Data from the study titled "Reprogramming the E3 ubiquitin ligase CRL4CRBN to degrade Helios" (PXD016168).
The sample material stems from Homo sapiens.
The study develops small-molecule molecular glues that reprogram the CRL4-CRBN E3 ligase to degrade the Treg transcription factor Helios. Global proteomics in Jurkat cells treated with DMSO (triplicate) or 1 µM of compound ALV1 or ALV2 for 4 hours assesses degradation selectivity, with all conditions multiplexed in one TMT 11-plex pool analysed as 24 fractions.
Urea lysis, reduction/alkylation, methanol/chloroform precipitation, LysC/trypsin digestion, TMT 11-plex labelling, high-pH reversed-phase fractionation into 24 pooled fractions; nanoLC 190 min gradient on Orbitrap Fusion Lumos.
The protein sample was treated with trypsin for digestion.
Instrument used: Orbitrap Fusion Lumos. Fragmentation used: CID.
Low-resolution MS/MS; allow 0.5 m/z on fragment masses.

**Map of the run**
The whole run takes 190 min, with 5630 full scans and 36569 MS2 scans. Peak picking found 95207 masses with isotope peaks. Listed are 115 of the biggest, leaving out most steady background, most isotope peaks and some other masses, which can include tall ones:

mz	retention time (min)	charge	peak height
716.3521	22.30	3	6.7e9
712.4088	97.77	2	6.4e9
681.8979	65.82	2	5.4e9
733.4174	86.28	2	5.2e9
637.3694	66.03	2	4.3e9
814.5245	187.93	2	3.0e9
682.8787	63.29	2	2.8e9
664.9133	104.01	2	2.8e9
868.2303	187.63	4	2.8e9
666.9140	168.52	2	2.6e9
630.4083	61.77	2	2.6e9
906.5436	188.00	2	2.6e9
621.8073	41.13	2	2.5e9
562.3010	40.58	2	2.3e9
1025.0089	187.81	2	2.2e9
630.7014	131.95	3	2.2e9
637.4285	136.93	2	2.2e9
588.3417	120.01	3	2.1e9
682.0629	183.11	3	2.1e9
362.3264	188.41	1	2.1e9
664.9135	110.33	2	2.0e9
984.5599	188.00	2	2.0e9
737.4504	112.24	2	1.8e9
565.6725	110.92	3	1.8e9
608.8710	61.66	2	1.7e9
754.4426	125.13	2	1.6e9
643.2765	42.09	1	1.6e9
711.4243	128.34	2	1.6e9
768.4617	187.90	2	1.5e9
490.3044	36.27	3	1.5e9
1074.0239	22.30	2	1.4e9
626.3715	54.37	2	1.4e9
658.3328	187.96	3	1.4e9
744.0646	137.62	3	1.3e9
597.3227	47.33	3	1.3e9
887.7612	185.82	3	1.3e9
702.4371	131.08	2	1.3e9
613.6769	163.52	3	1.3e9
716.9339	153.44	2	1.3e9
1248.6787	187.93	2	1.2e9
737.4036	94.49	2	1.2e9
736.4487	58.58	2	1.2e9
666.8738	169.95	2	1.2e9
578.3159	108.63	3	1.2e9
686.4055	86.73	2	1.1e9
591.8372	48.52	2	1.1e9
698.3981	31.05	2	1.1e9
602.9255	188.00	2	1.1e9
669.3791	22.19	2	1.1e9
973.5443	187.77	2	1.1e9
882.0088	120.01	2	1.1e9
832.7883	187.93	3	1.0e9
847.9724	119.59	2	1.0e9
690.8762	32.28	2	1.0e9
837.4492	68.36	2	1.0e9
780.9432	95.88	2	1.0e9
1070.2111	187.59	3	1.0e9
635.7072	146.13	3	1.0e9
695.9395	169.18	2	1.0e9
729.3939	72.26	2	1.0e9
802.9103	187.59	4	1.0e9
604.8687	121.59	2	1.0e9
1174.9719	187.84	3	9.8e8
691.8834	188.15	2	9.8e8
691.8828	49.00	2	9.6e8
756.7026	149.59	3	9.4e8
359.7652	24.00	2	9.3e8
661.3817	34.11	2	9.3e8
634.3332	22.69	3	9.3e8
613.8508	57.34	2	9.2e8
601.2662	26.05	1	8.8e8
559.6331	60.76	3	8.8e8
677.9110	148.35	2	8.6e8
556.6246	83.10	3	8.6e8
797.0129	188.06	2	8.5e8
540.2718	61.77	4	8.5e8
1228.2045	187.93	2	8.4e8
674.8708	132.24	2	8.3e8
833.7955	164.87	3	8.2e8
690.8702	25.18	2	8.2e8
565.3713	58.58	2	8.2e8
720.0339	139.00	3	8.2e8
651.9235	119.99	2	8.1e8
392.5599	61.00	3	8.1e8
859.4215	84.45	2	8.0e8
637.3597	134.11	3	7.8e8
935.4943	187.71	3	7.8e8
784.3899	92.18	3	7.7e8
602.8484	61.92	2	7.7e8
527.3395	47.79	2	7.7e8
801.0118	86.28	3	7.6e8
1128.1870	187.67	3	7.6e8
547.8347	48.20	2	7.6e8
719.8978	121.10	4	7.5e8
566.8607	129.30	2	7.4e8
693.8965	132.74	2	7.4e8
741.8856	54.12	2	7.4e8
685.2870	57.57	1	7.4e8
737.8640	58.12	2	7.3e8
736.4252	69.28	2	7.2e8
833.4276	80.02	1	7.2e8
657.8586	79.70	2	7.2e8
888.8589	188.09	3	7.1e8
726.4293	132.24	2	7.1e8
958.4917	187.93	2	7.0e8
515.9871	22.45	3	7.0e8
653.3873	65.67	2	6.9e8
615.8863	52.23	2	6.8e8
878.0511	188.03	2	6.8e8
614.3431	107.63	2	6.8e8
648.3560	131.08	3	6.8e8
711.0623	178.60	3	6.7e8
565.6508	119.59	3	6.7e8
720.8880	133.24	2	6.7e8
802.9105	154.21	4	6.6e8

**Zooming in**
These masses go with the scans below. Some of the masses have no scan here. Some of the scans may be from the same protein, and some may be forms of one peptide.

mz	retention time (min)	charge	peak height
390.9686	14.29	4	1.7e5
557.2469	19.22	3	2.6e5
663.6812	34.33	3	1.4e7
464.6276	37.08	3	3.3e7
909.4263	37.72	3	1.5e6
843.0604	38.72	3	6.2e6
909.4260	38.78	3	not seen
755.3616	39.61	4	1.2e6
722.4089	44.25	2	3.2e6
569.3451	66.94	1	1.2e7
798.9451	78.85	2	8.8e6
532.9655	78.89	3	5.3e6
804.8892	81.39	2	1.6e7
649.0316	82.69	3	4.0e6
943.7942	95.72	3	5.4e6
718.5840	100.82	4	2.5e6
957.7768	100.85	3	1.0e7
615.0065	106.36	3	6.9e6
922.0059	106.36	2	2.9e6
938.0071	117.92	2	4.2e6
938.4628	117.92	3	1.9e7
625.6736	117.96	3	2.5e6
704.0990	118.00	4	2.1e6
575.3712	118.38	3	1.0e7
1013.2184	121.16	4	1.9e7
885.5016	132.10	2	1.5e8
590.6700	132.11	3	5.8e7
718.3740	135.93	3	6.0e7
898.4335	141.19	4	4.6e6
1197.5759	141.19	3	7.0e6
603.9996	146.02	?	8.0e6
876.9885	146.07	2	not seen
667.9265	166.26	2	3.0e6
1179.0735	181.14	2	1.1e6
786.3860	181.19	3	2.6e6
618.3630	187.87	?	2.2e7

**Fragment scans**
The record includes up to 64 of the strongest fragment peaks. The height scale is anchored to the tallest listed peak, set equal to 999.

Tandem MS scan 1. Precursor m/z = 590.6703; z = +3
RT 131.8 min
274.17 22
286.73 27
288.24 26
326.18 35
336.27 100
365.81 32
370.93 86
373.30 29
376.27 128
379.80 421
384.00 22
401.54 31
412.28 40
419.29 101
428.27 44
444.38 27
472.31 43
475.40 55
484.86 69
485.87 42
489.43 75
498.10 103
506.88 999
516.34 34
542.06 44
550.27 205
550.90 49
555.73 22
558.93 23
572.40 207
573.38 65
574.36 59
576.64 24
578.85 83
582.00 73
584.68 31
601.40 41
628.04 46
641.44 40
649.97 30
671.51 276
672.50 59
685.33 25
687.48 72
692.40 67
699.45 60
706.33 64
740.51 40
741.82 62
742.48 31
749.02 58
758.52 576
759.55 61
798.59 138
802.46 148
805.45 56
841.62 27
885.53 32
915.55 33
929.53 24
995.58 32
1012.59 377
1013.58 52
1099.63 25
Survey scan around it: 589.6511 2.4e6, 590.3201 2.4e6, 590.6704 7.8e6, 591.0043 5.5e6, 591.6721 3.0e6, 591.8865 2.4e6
Candidates:
1) [TMT6plex]-TLQVSPLDNGDLIR - confident
Source protein: Tyrosine-protein phosphatase non-receptor type 6 (PTPN6, P29350)
Ion assignments: y9 2+ = 506.88, b5 = 758.52, b5 2+ = 379.80, y9 = 1012.59, b4 = 671.51, b3 = 572.40, y10 2+ = 550.27, y7 = 802.46, b13 2+ = 798.59, y9-H2O 2+ = 498.10, b4 2+ = 336.27, y6 = 687.48, b7 2+ = 484.86, b5 M+1 = 759.55, b4 M+1 = 672.50, y9 M+1 = 1013.58, b5-H2O = 740.51, y4 = 516.34, y8 = 915.55, b2 = 444.38, y2 = 288.24, y10 = 1099.63

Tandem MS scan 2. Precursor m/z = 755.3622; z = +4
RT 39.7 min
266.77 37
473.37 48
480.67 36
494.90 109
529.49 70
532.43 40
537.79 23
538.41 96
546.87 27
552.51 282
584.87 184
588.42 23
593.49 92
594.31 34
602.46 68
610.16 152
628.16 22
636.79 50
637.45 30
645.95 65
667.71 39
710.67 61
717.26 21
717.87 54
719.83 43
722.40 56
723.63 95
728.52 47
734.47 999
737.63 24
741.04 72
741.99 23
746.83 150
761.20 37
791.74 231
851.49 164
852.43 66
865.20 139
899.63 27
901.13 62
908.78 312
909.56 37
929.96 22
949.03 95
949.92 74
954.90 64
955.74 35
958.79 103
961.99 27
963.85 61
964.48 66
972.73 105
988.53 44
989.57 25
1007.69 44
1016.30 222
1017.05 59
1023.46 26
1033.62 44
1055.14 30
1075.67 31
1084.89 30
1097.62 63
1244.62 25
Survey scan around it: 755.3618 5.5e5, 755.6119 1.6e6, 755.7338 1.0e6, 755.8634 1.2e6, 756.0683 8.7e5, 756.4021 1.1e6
Candidates:
1) [TMT6plex]-SYNQEHSQSFTFDDAQQEDRK[TMT6plex] - confident
Source protein: Chaperone Ric-8A (RIC8A, Q9NPQ8)
Ion assignments: y13 2+ = 908.78, y7 2+ = 552.51, y11 2+ = 791.74, y15 2+ = 1016.30, b5 = 851.49, y8 2+ = 610.16, y12 2+ = 865.20, b6 2+ = 494.90, y14 2+ = 972.73, b14 2+ = 958.79, b7 2+ = 538.41, y16 3+ = 723.63, b8-H2O 2+ = 593.49, y10 2+ = 741.04, b5 M+1 = 852.43, b13 2+ = 901.13, b4 = 722.40, b6 = 988.53, y2 = 532.43, b6 M+1 = 989.57

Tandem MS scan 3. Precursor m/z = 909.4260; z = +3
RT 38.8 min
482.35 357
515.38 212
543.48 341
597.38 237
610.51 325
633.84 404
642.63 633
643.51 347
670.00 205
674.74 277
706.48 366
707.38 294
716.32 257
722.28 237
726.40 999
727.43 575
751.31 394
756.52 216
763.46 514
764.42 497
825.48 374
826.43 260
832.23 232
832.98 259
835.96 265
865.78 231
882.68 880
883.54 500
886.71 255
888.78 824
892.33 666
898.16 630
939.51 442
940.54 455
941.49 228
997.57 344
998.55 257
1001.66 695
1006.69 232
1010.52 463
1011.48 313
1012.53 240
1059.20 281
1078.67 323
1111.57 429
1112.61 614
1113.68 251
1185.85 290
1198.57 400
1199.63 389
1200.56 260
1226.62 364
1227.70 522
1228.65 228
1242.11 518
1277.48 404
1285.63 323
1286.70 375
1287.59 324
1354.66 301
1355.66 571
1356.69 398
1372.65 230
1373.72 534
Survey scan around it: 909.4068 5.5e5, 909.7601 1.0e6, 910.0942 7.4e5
Candidates:
1) [TMT6plex]-QANYGFSNDGASSSTANVEDVHAR - confident
Source protein: 17S U2 SnRNP complex component HTATSF1 (HTATSF1, O43719)
Ion assignments: y6 = 726.40, y6 M+1 = 727.43, b5 = 763.46, y9 = 1010.52, y8 = 939.51, y10 or b8 = 1111.57, y11 = 1198.57, y15 2+ = 751.31, y7 = 825.48, b4 = 706.48, b9 = 1226.62, y4 = 482.35, b7 = 997.57, b3 = 543.48, y12 = 1285.63, y9 M+1 = 1011.48, b11 = 1354.66, b7 M+1 = 998.55, y14 2+ = 722.28, y5 = 597.38, y17 2+ = 865.78, y13 = 1372.65, a3 = 515.38

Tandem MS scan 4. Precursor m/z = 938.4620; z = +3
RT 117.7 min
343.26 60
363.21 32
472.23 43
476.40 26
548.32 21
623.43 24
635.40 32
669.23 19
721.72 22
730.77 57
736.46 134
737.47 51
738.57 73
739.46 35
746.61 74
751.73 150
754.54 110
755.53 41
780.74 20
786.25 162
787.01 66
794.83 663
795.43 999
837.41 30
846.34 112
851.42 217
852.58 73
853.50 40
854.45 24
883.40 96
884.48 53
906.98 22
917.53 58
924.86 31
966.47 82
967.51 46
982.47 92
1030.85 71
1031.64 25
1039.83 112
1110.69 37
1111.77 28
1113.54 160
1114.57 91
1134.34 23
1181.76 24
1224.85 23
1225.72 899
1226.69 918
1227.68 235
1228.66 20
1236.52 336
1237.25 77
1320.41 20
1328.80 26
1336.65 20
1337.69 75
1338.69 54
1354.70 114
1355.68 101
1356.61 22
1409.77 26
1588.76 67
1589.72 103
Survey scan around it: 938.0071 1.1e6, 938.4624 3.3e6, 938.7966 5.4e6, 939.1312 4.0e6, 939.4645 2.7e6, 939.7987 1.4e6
Candidates:
1) [TMT6plex]-IPVSQPGMADPHQLFDDTSSAQSR - confident
Source protein: Protein YIF1B (YIF1B, Q5BJH7)
Ion assignments: y11 = 1226.69, b10 = 1225.72, y14 2+ or b13 2+ = 794.83, y23 2+ = 1236.52, y11 M+1 = 1227.68, y8 = 851.42, y10 = 1113.54, y7 = 736.46, y12 = 1354.70, b17 2+ = 1039.83, b5 = 754.54, y12 M+1 = 1355.68, y10 M+1 = 1114.57, y9 = 966.47, y12-NH3 = 1337.69, y13 2+ = 746.61, y14 = 1588.76, b1 = 343.26, y12-NH3 M+1 = 1338.69, y9 M+1 = 967.51, b5 M+1 = 755.53, b9 = 1110.69, y6 = 635.40, b9 M+1 = 1111.77, y5 = 548.32, b23 2+ = 1320.41, y12-H2O = 1336.65

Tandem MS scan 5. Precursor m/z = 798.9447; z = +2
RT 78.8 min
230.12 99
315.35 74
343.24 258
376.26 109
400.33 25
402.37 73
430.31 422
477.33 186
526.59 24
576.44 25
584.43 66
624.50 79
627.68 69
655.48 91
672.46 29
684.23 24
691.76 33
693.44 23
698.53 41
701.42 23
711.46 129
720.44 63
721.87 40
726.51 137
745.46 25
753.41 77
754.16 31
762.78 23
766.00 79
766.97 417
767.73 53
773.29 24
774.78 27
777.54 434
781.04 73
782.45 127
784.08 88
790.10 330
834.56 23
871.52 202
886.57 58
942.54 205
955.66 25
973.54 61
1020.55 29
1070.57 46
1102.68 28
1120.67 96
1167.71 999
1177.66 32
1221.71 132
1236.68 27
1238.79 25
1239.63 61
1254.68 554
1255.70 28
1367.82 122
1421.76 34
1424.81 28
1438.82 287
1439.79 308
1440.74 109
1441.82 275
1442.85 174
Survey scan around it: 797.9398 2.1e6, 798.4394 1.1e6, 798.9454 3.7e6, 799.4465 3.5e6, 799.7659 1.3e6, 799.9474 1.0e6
Candidates:
1) [TMT6plex]-LSPQAC[Carbamidomethyl]SFTK[TMT6plex] - confident
Source protein: Zinc finger protein 318 (ZNF318, Q5VUA4)
Ion assignments: y8 = 1167.71, y9 = 1254.68, b2 = 430.31, parent-H2O 2+ = 790.10, b1 = 343.24, y6 = 942.54, y5 = 871.52, y2 = 477.33, b5 = 726.51, b9 = 1221.71, y4 = 711.46, y1 = 376.26, b8 = 1120.67, b4 = 655.48, y3 = 624.50, a1 = 315.35, a2 = 402.37, y8 2+ = 584.43, b7 = 973.54, b6 = 886.57, y7 = 1070.57, a5 = 698.53, b8-H2O = 1102.68, y9 M+1 = 1255.70, y9-H2O = 1236.68, b7-H2O = 955.66, y4-H2O = 693.44

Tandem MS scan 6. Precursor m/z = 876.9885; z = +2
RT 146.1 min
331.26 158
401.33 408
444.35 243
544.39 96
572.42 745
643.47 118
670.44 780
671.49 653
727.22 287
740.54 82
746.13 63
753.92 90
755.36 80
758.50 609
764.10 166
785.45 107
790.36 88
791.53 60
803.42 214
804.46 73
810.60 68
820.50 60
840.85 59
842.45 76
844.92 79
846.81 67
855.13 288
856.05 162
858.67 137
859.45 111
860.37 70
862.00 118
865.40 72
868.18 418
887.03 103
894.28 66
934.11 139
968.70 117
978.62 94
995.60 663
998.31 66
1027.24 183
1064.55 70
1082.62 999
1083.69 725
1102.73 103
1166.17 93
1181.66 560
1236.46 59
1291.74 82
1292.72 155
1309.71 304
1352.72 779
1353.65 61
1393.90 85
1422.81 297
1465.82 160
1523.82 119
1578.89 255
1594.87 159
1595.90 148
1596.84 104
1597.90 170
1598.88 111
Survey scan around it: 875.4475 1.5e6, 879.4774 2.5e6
Compared with scan 1, this peptide measures about 17.03 Da lighter. Shared peaks include scan 1's b2, b3 and b5. Moved by the same mass: scan 1's y6 to 670.44, y7 to 785.45, y9 to 995.60, y10 to 1082.62.
Candidates:
1) [TMT6plex]-TLQVSPLDN[Ammonia-loss]GDLIR - likely
Source protein: Tyrosine-protein phosphatase non-receptor type 6 (PTPN6, P29350), if the peptide is right
Ion assignments: y10 = 1082.62, y6 = 670.44, b11 = 1352.72, b3 = 572.42, y9 = 995.60, b5 = 758.50, y11 = 1181.66, parent-H2O 2+ = 868.18, y3 = 401.33, y12 = 1309.71, y13 = 1422.81, b13 = 1578.89, b2 = 444.35, b12 = 1465.82, b1 = 331.26, y12-NH3 = 1292.72, a4 = 643.47, b7 = 968.70, y7 = 785.45, a3 = 544.39, y9-NH3 = 978.62, y12-H2O = 1291.74, b5-H2O = 740.54, y10-H2O = 1064.55, b11 M+1 = 1353.65

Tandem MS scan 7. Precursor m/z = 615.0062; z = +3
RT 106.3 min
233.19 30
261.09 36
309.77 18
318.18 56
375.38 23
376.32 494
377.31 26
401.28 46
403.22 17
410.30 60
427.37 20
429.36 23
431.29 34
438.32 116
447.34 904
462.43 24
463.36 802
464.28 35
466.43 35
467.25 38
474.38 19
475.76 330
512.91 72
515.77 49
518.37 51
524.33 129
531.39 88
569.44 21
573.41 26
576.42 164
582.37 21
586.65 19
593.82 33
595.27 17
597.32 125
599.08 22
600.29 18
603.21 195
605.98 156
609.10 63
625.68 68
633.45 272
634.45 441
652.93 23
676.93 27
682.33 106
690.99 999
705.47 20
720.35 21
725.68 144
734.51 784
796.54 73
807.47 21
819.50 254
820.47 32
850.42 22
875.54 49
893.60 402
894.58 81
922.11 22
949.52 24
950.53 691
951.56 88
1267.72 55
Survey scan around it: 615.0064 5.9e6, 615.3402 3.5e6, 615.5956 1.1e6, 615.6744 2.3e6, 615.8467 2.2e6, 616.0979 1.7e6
Candidates:
1) [TMT6plex]-STLSSNMPYGLSK[TMT6plex] - confident
Source protein: AT-rich interactive domain-containing protein 4A (ARID4A, P29374)
Ion assignments: b11 2+ = 690.99, y6 2+ = 447.34, y2 = 463.36, b12 2+ = 734.51, b7 = 950.53, y1 = 376.32, b10 2+ = 634.45, y6 = 893.60, b7 2+ = 475.76, y4 = 633.45, b6 = 819.50, y3 = 576.42, b9 2+ = 605.98, b12-H2O 2+ = 725.68, b8 2+ = 524.33, y6-H2O 2+ = 438.32, b11-H2O 2+ or b11-NH3 2+ = 682.33, b3 = 531.39, b7 M+1 = 951.56, y6 M+1 = 894.58, y5 = 796.54, y7 2+ = 512.91, b6 2+ = 410.30, b10 = 1267.72, y6-H2O = 875.54, y2 M+1 = 464.28, b6 M+1 = 820.47, y1 M+1 = 377.31, b5 = 705.47

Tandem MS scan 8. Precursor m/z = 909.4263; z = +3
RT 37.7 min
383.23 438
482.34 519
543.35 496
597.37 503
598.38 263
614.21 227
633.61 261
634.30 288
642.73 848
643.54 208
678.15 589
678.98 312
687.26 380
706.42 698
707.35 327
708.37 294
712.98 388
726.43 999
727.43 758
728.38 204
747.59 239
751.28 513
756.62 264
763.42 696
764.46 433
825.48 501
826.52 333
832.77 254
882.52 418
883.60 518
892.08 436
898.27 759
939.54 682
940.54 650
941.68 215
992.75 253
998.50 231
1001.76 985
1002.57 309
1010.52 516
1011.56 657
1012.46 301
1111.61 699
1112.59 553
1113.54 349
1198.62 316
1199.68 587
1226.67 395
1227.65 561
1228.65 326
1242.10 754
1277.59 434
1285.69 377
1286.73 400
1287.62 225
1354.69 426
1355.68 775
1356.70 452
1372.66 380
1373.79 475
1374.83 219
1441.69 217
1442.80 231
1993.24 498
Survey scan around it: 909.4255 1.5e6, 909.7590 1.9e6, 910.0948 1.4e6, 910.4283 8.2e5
The same precursor as scan 3. The peaks in common include that scan's y6, y7, y8, y9, y11, y12, y13 and y15 2+.
Candidates:
1) [TMT6plex]-QANYGFSNDGASSSTANVEDVHAR - confident
Source protein: 17S U2 SnRNP complex component HTATSF1 (HTATSF1, O43719)
Ion assignments: y6 = 726.43, y10 or b8 = 1111.61, b4 = 706.42, b5 = 763.42, y8 = 939.54, y4 = 482.34, y9 = 1010.52, y15 2+ = 751.28, y5 = 597.37, y7 = 825.48, b3 = 543.35, y3 = 383.23, b5 M+1 = 764.46, b11 = 1354.69, b9 = 1226.67, y13 = 1372.66, y13 2+ = 687.26, y12 = 1285.69, y7 M+1 = 826.52, b4 M+1 = 707.35, y11 = 1198.62, y12-H2O 2+ = 634.30, y5 M+1 = 598.38, b12 M+1 = 1442.80, b12 = 1441.69

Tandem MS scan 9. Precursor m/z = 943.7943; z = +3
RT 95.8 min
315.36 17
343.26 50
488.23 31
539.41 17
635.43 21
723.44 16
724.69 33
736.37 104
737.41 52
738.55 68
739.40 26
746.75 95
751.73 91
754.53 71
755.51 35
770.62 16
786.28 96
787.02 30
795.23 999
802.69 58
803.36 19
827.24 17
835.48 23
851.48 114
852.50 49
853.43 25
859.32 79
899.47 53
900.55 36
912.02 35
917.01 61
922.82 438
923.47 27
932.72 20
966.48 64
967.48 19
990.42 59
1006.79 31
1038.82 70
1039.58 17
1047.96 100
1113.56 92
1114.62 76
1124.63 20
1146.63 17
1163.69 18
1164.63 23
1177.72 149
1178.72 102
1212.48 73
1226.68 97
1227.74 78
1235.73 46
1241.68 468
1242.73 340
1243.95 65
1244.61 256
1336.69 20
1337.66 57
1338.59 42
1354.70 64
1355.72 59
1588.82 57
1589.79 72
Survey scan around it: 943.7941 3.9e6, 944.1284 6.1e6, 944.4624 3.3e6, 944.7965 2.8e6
Against scan 4, this peptide measures about 16.00 Da heavier. Recurring here: that scan's y7, y8, y9, y10, y11, y12, y13 2+ and y14. Shifted by that mass, divided by the ion's charge: scan 4's b10 to 1241.68, b17 2+ to 1047.96.
Candidates:
1) [TMT6plex]-IPVSQPGM[Oxidation]ADPHQLFDDTSSAQSR - confident
Source protein: Protein YIF1B (YIF1B, Q5BJH7)
Ion assignments: y14 2+ = 795.23, b10 = 1241.68, b10 M+1 = 1242.73, y8 = 851.48, y7 = 736.37, b17 2+ = 1047.96, y11 = 1226.68, y14-H2O 2+ or y14-NH3 2+ = 786.28, y13 2+ = 746.75, y10 = 1113.56, y11 M+1 = 1227.74, y10 M+1 = 1114.62, b5 = 754.53, b12 2+ = 738.55, y9 = 966.48, y12 = 1354.70, y12 M+1 = 1355.72, b13 2+ = 802.69, y14 = 1588.82, y12-NH3 = 1337.66, y7 M+1 = 737.41, b1 = 343.26, y12-NH3 M+1 = 1338.59, b5 M+1 = 755.51, y6 = 635.43, b15 2+ = 932.72, y12-H2O = 1336.69, y9 M+1 = 967.48, b3 = 539.41, a1 = 315.36

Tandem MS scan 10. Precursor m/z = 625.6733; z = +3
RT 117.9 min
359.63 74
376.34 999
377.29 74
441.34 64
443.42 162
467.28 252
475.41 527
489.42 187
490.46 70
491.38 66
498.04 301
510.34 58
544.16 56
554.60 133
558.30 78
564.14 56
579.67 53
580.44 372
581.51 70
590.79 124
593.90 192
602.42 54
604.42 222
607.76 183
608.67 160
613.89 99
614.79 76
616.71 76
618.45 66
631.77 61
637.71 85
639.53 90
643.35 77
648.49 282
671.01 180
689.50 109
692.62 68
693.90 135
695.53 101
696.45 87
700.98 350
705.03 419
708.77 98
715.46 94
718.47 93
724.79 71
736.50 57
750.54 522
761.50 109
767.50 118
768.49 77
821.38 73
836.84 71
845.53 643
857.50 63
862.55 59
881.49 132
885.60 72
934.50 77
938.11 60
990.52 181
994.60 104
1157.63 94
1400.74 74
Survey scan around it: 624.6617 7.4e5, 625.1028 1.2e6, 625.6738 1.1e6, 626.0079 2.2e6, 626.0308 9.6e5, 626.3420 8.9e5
Candidates:
1) GQPAIIDGELYNEVK[TMT6plex] - confident
Source protein: Nuclear migration protein nudC (NUDC, Q9Y266)
Ion assignments: y1 = 376.34, y13 2+ = 845.53, y2 = 475.41, b14 2+ = 750.54, y10 2+ = 705.03, b6 = 580.44, b13 2+ = 700.98, b10 2+ = 498.04, y9 2+ = 648.49, b5 = 467.28, y3 = 604.42, y5 or b9 = 881.49, y8 2+ = 590.79, y11 2+ = 761.50, y6 or b10 = 994.60, b7 = 695.53, b11 = 1157.63, y4 = 718.47, y9-H2O 2+ = 639.53, b13 = 1400.74, y1 M+1 = 377.29, b6 M+1 = 581.51

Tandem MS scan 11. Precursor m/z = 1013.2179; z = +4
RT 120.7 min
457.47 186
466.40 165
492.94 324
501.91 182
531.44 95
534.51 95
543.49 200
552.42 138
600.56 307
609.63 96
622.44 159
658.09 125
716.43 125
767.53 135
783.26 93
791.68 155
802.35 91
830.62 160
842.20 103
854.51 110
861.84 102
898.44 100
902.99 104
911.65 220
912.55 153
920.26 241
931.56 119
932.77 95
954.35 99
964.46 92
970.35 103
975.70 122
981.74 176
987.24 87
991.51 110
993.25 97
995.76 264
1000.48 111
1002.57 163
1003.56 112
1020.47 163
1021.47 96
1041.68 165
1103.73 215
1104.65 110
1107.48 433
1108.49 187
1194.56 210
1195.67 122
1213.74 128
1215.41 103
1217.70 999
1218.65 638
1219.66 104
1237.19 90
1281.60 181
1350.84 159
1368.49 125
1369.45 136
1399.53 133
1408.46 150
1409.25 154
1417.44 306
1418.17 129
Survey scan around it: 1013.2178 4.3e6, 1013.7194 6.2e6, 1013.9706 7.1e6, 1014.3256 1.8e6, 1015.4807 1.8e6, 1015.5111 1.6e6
Candidates:
1) [TMT6plex]-SLTGQNTATNPPGLTGVSFSSSSSSSSSSSPSNENATSNS - probable
Source protein: E3 ubiquitin-protein ligase RNF126 (RNF126, Q9BV68)
Ion assignments: b10 = 1217.70, b10 M+1 = 1218.65, y11 = 1107.48, b9 = 1103.73, y12 = 1194.56, y11 M+1 = 1108.49, y13 = 1281.60, y10 = 1020.47, b8 = 1002.57, b6 = 830.62, b5 = 716.43, y14 = 1368.49, y12 M+1 = 1195.67, b7 = 931.56, b8 M+1 = 1003.56, b9 M+1 = 1104.65, y10 M+1 = 1021.47, b3 = 531.44

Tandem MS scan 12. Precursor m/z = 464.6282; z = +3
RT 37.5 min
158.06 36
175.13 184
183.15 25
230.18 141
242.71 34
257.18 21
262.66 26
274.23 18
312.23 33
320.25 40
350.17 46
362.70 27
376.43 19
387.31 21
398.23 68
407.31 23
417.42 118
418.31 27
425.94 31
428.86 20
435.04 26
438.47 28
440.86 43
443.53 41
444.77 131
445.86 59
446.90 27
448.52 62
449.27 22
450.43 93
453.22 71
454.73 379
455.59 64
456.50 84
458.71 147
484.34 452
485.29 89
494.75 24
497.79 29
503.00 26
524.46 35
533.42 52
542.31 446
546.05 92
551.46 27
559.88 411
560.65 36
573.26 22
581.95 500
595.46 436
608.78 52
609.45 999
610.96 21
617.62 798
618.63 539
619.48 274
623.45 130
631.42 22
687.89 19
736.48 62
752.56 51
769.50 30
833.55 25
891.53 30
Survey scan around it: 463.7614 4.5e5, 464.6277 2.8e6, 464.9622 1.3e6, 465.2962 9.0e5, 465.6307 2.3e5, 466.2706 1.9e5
Candidates: no peptide assigned

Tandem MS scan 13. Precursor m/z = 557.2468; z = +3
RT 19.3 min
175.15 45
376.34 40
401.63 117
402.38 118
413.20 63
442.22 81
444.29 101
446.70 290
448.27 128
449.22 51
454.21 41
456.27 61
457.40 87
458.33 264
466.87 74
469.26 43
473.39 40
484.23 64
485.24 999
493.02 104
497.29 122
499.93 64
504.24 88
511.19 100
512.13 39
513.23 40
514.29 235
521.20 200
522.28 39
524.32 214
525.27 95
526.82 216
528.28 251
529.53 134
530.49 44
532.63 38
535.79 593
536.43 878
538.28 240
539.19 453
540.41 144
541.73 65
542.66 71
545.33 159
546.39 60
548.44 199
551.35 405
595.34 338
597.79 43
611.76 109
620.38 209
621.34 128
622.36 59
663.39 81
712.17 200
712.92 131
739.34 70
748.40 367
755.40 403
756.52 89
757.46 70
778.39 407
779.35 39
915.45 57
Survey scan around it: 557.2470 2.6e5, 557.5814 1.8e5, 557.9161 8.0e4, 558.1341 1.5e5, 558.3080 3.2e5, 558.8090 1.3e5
Candidates:
1) [TMT6plex]-C[Carbamidomethyl]SSVDHC[Carbamidomethyl]FSADR - confident
Source protein: Zinc finger protein 318 (ZNF318, Q5VUA4)
Ion assignments: a3 = 536.43, b5 = 778.39, parent-H2O 3+ = 551.35, y6 = 755.40, b11 2+ = 748.40, y5 = 595.34, y7 2+ = 446.70, b6 2+ = 458.33, b7 2+ = 538.28, y4 = 448.27, b8 2+ = 611.76, y6 M+1 = 756.52, y8 2+ = 504.24, b4 = 663.39, b6 = 915.45, y1 = 175.15, b5 M+1 = 779.35

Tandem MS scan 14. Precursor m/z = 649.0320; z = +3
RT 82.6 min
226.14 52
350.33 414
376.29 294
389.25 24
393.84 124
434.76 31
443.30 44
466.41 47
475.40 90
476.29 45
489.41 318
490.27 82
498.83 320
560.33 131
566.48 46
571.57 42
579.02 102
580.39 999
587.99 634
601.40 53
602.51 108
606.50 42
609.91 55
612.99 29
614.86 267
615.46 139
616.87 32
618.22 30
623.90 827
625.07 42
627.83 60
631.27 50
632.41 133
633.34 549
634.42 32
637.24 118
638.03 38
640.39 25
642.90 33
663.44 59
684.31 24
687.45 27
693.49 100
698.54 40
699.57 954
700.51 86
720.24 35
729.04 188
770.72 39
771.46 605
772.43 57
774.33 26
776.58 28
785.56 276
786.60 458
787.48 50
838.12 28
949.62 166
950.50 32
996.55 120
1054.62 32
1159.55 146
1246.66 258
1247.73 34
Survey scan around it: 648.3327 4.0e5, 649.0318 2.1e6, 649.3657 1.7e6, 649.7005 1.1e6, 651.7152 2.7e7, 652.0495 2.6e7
Candidates:
1) [TMT6plex]-SQDPNPQYSPIIK[TMT6plex] - confident
Source protein: SH2 domain-containing protein 2A (SH2D2A, Q9NP31)
Ion assignments: b8 2+ = 580.39, y4 = 699.57, b9 2+ = 623.90, y8 2+ = 587.99, b5 = 771.46, y5 = 786.60, y4 2+ = 350.33, b7 2+ = 498.83, y2 = 489.41, y1 = 376.29, b12 2+ = 785.56, b9-H2O 2+ = 614.86, b9 = 1246.66, b11 2+ = 729.04, y6 = 949.62, b8 = 1159.55, b3 = 560.33, y5 2+ = 393.84, b7 = 996.55, y3 = 602.51, y8-H2O 2+ = 579.02, y10 2+ = 693.49, y6 2+ = 475.40, y4 M+1 = 700.51, y2 M+1 = 490.27, b10-H2O 2+ = 663.44, b5 M+1 = 772.43, y5 M+1 = 787.48, y6-H2O 2+ = 466.41, b9 M+1 = 1247.73, y6 M+1 = 950.50, b6 2+ = 434.76, b12-H2O 2+ = 776.58, b4-NH3 = 640.39

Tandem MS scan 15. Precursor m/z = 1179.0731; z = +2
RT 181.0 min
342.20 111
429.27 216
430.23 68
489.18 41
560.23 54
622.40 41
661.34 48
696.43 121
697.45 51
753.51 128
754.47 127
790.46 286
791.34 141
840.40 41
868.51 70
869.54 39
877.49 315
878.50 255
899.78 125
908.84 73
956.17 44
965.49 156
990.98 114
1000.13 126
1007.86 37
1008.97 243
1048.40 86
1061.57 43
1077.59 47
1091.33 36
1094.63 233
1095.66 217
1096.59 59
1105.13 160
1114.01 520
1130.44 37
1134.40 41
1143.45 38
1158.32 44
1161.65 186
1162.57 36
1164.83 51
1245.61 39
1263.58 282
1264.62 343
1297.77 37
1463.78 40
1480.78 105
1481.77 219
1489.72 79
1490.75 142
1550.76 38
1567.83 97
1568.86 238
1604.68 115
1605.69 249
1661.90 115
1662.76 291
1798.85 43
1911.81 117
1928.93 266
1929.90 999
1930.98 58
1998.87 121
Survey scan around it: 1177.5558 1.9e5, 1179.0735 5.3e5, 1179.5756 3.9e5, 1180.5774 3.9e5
Candidates:
1) [TMT6plex]-AGMATESPSDSPEDGPGLSPLL - confident
Source protein: Mitochondrial tRNA-specific 2-thiouridylase 1 (TRMU, O75648)
Ion assignments: b7 = 877.49, b6 = 790.46, b11 = 1263.58, b18 = 1928.93, y11 = 1094.63, y4 = 429.27, b6 M+1 = 791.34, y8 = 753.51, y7 = 696.43, b14 = 1604.68, b15 = 1661.90, y3 = 342.20, y15 = 1480.78, y16 = 1567.83, b13 = 1489.72, y9 = 868.51, y4 M+1 = 430.23, b4 = 560.23, y7 M+1 = 697.45, b5 = 661.34, b9 = 1061.57, b17-NH3 = 1798.85, b3 = 489.18, y15-NH3 = 1463.78, y9 M+1 = 869.54, b11-H2O = 1245.61

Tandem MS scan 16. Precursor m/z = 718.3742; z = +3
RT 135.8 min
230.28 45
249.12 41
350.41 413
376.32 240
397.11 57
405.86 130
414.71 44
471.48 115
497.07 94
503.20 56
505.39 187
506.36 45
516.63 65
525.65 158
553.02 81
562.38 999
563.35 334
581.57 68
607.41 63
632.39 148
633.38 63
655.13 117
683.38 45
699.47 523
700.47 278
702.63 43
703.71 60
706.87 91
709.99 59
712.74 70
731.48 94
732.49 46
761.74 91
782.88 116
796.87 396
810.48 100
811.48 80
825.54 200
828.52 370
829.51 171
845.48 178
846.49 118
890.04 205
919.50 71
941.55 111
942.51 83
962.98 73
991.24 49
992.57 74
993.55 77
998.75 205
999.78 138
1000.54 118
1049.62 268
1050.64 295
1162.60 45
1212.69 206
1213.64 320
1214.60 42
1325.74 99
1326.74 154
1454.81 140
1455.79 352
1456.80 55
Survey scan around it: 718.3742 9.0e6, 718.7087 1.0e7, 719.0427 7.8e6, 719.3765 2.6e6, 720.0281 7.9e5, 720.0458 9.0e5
Candidates:
1) [TMT6plex]-SWEVNFGYIEHGEK[TMT6plex] - confident
Source protein: Protein FRA10AC1 (FRA10AC1, Q70Z53)
Ion assignments: y3 = 562.38, y4 = 699.47, y4 2+ = 350.41, b11 2+ = 796.87, y5 = 828.52, y3 M+1 = 563.35, y4 M+1 = 700.47, b7 = 1049.62, y1 = 376.32, b8 = 1212.69, y2 = 505.39, b5 = 845.48, y5 M+1 = 829.51, b7 2+ = 525.65, b3 = 632.39, b10 = 1454.81, b5 M+1 = 846.49, y9 2+ = 655.13, y6 2+ = 471.48, y6 = 941.55, y5-H2O = 810.48, b9 = 1325.74, b6 2+ = 497.07, b4 = 731.48, y11 2+ = 761.74, y6 M+1 = 942.51, y7 2+ = 553.02, b6 = 992.57, parent-H2O 3+ = 712.74, y8 2+ = 581.57, b3 M+1 = 633.38, b2 = 503.20, b4 M+1 = 732.49, y2 M+1 = 506.36, y5 2+ = 414.71

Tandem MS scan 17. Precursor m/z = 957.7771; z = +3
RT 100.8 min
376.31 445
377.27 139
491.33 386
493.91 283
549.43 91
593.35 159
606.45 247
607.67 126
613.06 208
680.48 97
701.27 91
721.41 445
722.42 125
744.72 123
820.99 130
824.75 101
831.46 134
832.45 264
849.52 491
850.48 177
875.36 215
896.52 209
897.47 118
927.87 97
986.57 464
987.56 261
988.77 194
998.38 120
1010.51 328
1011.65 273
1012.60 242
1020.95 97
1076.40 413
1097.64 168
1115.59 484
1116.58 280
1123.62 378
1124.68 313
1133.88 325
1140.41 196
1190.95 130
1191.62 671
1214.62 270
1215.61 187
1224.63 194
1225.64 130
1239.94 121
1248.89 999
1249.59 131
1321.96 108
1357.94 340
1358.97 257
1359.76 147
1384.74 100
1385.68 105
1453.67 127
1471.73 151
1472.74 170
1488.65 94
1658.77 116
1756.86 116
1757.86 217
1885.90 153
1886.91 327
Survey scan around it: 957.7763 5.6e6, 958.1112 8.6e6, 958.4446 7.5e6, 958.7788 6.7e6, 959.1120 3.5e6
Candidates:
1) [TMT6plex]-FSESSEGGITC[Carbamidomethyl]SWVEHQDDDK[TMT6plex] - confident
Source protein: Signal transducer and activator of transcription 2 (STAT2, P52630)
Ion assignments: b20 2+ = 1248.89, y5 = 849.52, y7 = 1115.59, y6 = 986.57, y1 = 376.31, y4 = 721.41, b17 2+ = 1076.40, y2 = 491.33, b9 = 1123.62, b8 = 1010.51, b18 2+ = 1133.88, b9 M+1 = 1124.68, y6 2+ = 493.91, y7 M+1 = 1116.58, y8 = 1214.62, y5-NH3 or y20 3+ = 832.45, y6 M+1 = 987.56, y3 = 606.45, y12 2+ = 875.36, b6 = 896.52, b10 2+ = 613.06, y18 2+ = 1140.41, b10 = 1224.63, y8 M+1 = 1215.61, y5 M+1 = 850.48, b12 M+1 = 1472.74, y7-H2O = 1097.64, b3 = 593.35, b15 = 1885.90, b12 = 1471.73, y5-H2O = 831.46, b10 M+1 = 1225.64, b19 2+ = 1190.95, b12-H2O = 1453.67, y4 M+1 = 722.42, y10 2+ = 744.72, b6 M+1 = 897.47, b14 = 1756.86, b11 M+1 = 1385.68, y11 2+ = 824.75, b11 = 1384.74, b4 = 680.48

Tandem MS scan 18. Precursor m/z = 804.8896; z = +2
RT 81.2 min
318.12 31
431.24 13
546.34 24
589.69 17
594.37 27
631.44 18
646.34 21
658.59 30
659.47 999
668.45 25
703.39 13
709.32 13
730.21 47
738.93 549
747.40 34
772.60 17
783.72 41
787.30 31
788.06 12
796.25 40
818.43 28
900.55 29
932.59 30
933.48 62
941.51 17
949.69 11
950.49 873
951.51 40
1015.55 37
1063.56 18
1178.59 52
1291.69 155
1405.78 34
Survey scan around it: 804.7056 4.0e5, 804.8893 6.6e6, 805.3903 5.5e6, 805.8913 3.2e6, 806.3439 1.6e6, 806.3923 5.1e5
Candidates:
1) [TMT6plex]-DSNIPGSDYINAN - confident
Source protein: Tyrosine-protein phosphatase non-receptor type 6 (PTPN6, P29350)
Ion assignments: b4 = 659.47, y9 = 950.49, b10 = 1291.69, y9-NH3 = 933.48, b9 = 1178.59, y9 M+1 = 951.51, b8 = 1015.55, b11 = 1405.78, y3 = 318.12, y9-H2O = 932.59, b7 = 900.55, y5 = 594.37, b3 = 546.34, a4 = 631.44, y10 = 1063.56, y4 = 431.24, y6 = 709.32

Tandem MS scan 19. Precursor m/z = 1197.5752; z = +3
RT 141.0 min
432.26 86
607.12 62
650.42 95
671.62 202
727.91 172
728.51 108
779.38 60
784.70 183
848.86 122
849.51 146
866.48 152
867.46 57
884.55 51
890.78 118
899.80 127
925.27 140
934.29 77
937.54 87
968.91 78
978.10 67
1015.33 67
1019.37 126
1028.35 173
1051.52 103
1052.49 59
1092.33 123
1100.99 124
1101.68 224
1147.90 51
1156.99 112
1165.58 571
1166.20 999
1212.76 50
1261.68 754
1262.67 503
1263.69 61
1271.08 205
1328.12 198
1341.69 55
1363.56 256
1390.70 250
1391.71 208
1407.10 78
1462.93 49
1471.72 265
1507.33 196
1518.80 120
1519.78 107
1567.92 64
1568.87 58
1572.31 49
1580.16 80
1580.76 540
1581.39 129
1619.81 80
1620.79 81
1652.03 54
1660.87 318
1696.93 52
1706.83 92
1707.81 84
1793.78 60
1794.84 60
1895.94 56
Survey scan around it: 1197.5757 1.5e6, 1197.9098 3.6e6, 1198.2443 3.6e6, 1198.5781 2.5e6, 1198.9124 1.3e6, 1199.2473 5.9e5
Candidates:
1) [TMT6plex]-SEETHASQIELLETSSTQEPLNASEAFC[Carbamidomethyl]PR - confident
Source protein: MAD2L1-binding protein (MAD2L1BP, Q15013)
Ion assignments: y11 = 1261.68, b19 2+ = 1165.58, y11 M+1 = 1262.67, b23 2+ = 1363.56, y12 = 1390.70, y12 M+1 = 1391.71, b21 2+ = 1271.08, b10 2+ = 671.62, b22 2+ = 1328.12, b12 2+ = 784.70, b17-H2O 2+ = 1028.35, b11 2+ = 727.91, y7 = 866.48, b14 2+ = 899.80, b18 2+ = 1100.99, b18-H2O 2+ or y29 3+ = 1092.33, b13 2+ = 848.86, y13 = 1518.80, b19-H2O 2+ or b19-NH3 2+ = 1156.99, y13 M+1 = 1519.78, y9 = 1051.52, y5 = 650.42, y15 = 1706.83, y8 = 937.54, y3 = 432.26, y15 M+1 = 1707.81, y14 M+1 = 1620.79, b27 2+ = 1580.16, y14 = 1619.81, b24 2+ = 1407.10, b12 = 1567.92, b9 2+ = 607.12, y16 M+1 = 1794.84, y6 = 779.38, y16 = 1793.78, y9 M+1 = 1052.49, b12 M+1 = 1568.87, y7 M+1 = 867.46, b10 = 1341.69, b13 = 1696.93, b6 = 884.55, b9 = 1212.76

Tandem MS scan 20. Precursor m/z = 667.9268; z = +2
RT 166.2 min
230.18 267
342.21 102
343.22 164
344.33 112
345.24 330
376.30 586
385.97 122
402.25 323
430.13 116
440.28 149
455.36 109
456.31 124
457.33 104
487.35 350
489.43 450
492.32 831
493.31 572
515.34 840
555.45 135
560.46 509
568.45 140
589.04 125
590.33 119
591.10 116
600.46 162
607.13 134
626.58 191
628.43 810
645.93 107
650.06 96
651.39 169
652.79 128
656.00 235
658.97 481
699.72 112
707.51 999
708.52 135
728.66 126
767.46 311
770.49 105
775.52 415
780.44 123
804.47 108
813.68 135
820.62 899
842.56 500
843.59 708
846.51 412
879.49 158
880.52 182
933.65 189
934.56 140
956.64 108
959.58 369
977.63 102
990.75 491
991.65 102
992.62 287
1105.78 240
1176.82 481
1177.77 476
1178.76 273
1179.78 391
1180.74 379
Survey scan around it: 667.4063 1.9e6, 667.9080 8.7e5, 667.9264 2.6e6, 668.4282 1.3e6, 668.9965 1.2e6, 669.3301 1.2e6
Candidates:
1) [TMT6plex]-DGIIFALK[TMT6plex] - confident
Source protein: DNA annealing helicase and endonuclease ZRANB3 (ZRANB3, Q5FWF4)
Ion assignments: y4 = 707.51, y5 = 820.62, b3 = 515.34, b4 = 628.43, y1 = 376.30, y3 = 560.46, y7 = 990.75, parent-H2O 2+ = 658.97, y2 = 489.43, b5 = 775.52, b6 = 846.51, b7 = 959.58, a3 = 487.35, b1 = 345.24, b2 = 402.25, y6 = 933.65, a4 = 600.46, y6 M+1 = 934.56, y4 M+1 = 708.52, y7 M+1 = 991.65

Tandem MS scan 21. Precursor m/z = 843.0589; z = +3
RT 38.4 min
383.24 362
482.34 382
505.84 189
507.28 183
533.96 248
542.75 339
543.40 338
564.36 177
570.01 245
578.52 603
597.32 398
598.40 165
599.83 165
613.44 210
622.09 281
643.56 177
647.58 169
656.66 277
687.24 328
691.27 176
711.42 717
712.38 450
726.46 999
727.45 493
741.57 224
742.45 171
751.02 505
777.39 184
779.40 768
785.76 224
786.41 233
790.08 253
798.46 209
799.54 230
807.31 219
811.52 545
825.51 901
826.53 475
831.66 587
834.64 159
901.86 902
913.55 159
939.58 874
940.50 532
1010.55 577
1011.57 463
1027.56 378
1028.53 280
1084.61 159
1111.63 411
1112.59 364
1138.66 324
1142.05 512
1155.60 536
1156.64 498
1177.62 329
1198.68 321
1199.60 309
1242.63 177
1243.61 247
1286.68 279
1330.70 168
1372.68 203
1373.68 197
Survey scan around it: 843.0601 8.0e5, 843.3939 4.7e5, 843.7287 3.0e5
Against scan 3, this peptide measures about 199.10 Da lighter. The peaks in common include that scan's y5, y6, y7, y8, y9, y11, y13 and y15 2+. Shifted by that mass: scan 3's b4 to 507.28 (b2 here), b5 to 564.36 (b3 here), b7 to 798.46 (b5 here), b9 to 1027.56 (b7 here), b11 to 1155.60 (b9 here).
Candidates:
1) [TMT6plex]-NYGFSNDGASSSTANVEDVHAR - confident
Source protein: 17S U2 SnRNP complex component HTATSF1 (HTATSF1, O43719)
Ion assignments: y6 = 726.46, b16 2+ = 901.86, y7 = 825.51, y8 = 939.58, b4 = 711.42, y9 = 1010.55, b9 = 1155.60, y8 M+1 = 940.50, y15 2+ = 751.02, y6 M+1 = 727.45, y7 M+1 = 826.53, y9 M+1 = 1011.57, y10 = 1111.63, y5 = 597.32, y4 = 482.34, b7 = 1027.56, y10 M+1 = 1112.59, y3 = 383.24, y13 2+ = 687.24, y11 = 1198.68, b10 2+ = 622.09, b7 M+1 = 1028.53, y16-H2O 2+ = 799.54, b5 = 798.46, y13 = 1372.68, y13 M+1 = 1373.68, y9 2+ = 505.84, b2 = 507.28, b3 = 564.36, y12 2+ = 643.56, b10 = 1242.63, y5 M+1 = 598.40, y11 2+ = 599.83, b8 = 1084.61

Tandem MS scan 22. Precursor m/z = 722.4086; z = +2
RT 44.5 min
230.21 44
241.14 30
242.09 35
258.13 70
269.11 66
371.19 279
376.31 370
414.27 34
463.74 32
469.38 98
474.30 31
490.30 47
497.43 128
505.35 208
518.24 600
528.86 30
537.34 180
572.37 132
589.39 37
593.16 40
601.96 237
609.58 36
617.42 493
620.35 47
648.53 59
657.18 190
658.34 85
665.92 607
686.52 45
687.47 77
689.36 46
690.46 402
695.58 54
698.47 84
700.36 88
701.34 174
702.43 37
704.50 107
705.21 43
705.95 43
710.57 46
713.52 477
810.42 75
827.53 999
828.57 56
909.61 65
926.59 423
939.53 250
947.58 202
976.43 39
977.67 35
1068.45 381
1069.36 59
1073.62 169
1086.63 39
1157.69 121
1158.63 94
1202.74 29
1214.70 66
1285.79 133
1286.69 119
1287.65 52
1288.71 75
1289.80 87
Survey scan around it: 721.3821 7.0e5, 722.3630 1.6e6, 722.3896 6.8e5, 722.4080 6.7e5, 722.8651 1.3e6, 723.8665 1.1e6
Candidates:
1) [TMT6plex]-GPLPETDEK[TMT6plex] - probable
Source protein: Protein FRA10AC1 (FRA10AC1, Q70Z53)
Ion assignments: parent-H2O 2+ = 713.52, b8 = 1068.45, y1 = 376.31, b7 = 939.53, y2 = 505.35, y6 = 947.58, b3 = 497.43, y8 = 1157.69, a3 = 469.38, y8 M+1 = 1158.63, b8 M+1 = 1069.36, y3 = 620.35, y6 2+ = 474.30

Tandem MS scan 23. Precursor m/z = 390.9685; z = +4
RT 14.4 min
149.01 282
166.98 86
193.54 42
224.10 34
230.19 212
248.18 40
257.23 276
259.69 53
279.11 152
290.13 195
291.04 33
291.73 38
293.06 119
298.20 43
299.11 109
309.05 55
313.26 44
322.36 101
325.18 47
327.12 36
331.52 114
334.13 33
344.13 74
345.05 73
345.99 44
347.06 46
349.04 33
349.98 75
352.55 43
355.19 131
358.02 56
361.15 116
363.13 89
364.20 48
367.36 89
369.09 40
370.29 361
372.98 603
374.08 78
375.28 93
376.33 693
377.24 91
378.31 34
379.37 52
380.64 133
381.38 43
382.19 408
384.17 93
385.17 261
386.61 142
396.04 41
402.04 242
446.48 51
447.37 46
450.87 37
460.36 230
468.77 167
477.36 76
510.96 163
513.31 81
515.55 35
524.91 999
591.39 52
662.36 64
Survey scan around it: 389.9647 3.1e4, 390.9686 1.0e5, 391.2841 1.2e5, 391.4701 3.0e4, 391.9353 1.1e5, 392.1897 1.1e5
Candidates:
1) [TMT6plex]-RQEEFEHK[TMT6plex] - probable
Source protein: Guanine nucleotide-binding protein-like 3-like protein (GNL3L, Q9NVN8)
Ion assignments: y1 = 376.33, b3 2+ = 322.36, y1 M+1 = 377.24, y2 = 513.31

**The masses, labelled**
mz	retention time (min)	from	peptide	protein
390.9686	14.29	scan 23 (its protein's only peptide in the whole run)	[TMT6plex]-RQEEFEHK[TMT6plex]	GNL3L (rests on one peptide)
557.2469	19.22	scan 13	[TMT6plex]-C[Carbamidomethyl]SSVDHC[Carbamidomethyl]FSADR	ZNF318
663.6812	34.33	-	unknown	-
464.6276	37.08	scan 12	unknown	-
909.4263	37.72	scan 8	[TMT6plex]-QANYGFSNDGASSSTANVEDVHAR	HTATSF1
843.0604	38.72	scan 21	[TMT6plex]-NYGFSNDGASSSTANVEDVHAR	HTATSF1
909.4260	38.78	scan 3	[TMT6plex]-QANYGFSNDGASSSTANVEDVHAR	HTATSF1
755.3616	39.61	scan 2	[TMT6plex]-SYNQEHSQSFTFDDAQQEDRK[TMT6plex]	RIC8A
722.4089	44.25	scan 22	[TMT6plex]-GPLPETDEK[TMT6plex]	FRA10AC1
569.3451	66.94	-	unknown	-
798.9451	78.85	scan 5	[TMT6plex]-LSPQAC[Carbamidomethyl]SFTK[TMT6plex]	ZNF318
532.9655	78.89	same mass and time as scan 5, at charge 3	[TMT6plex]-LSPQAC[Carbamidomethyl]SFTK[TMT6plex]	ZNF318
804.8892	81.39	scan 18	[TMT6plex]-DSNIPGSDYINAN	PTPN6
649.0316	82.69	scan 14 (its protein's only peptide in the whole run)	[TMT6plex]-SQDPNPQYSPIIK[TMT6plex]	SH2D2A (rests on one peptide)
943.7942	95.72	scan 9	[TMT6plex]-IPVSQPGM[Oxidation]ADPHQLFDDTSSAQSR	YIF1B
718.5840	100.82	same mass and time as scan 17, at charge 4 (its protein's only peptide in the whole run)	[TMT6plex]-FSESSEGGITC[Carbamidomethyl]SWVEHQDDDK[TMT6plex]	STAT2 (rests on one peptide)
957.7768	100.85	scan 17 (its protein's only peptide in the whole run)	[TMT6plex]-FSESSEGGITC[Carbamidomethyl]SWVEHQDDDK[TMT6plex]	STAT2 (rests on one peptide)
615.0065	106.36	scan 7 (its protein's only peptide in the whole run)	[TMT6plex]-STLSSNMPYGLSK[TMT6plex]	ARID4A (rests on one peptide)
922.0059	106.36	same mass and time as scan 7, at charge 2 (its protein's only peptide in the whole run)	[TMT6plex]-STLSSNMPYGLSK[TMT6plex]	ARID4A (rests on one peptide)
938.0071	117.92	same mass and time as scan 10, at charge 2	GQPAIIDGELYNEVK[TMT6plex]	NUDC
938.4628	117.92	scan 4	[TMT6plex]-IPVSQPGMADPHQLFDDTSSAQSR	YIF1B
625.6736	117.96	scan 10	GQPAIIDGELYNEVK[TMT6plex]	NUDC
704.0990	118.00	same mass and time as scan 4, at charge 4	[TMT6plex]-IPVSQPGMADPHQLFDDTSSAQSR	YIF1B
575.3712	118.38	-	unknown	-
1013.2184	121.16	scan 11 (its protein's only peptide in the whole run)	[TMT6plex]-SLTGQNTATNPPGLTGVSFSSSSSSSSSSSPSNENATSNS	RNF126 (rests on one peptide)
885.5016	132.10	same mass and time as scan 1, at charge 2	[TMT6plex]-TLQVSPLDNGDLIR	PTPN6
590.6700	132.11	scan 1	[TMT6plex]-TLQVSPLDNGDLIR	PTPN6
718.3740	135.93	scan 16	[TMT6plex]-SWEVNFGYIEHGEK[TMT6plex]	FRA10AC1
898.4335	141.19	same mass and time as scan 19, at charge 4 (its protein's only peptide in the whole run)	[TMT6plex]-SEETHASQIELLETSSTQEPLNASEAFC[Carbamidomethyl]PR	MAD2L1BP (rests on one peptide)
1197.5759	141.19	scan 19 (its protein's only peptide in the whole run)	[TMT6plex]-SEETHASQIELLETSSTQEPLNASEAFC[Carbamidomethyl]PR	MAD2L1BP (rests on one peptide)
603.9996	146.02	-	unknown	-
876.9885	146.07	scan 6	[TMT6plex]-TLQVSPLDN[Ammonia-loss]GDLIR (uncertain)	PTPN6, if the peptide is right
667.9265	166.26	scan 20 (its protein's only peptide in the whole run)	[TMT6plex]-DGIIFALK[TMT6plex]	ZRANB3 (rests on one peptide)
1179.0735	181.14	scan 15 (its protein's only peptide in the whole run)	[TMT6plex]-AGMATESPSDSPEDGPGLSPLL	TRMU (rests on one peptide)
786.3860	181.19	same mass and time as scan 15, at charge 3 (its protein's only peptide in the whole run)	[TMT6plex]-AGMATESPSDSPEDGPGLSPLL	TRMU (rests on one peptide)
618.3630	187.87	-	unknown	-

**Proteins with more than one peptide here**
- Scans 1 and 18: 2 peptides of Tyrosine-protein phosphatase non-receptor type 6 (PTPN6, P29350). These scans cover residues 293-305 and 394-407 of its 595 residues. Scan 6 may belong here too.
- Scans 3, 8 and 21: 2 peptides of 17S U2 SnRNP complex component HTATSF1 (HTATSF1, O43719). These scans cover residues 72-95 of its 755 residues.
- Scans 5 and 13: 2 peptides of Zinc finger protein 318 (ZNF318, Q5VUA4). These scans cover residues 657-668 and 1855-1864 of its 2279 residues.
- Scans 16 and 22: 2 peptides of Protein FRA10AC1 (FRA10AC1, Q70Z53). These scans cover residues 188-201 and 292-300 of its 315 residues.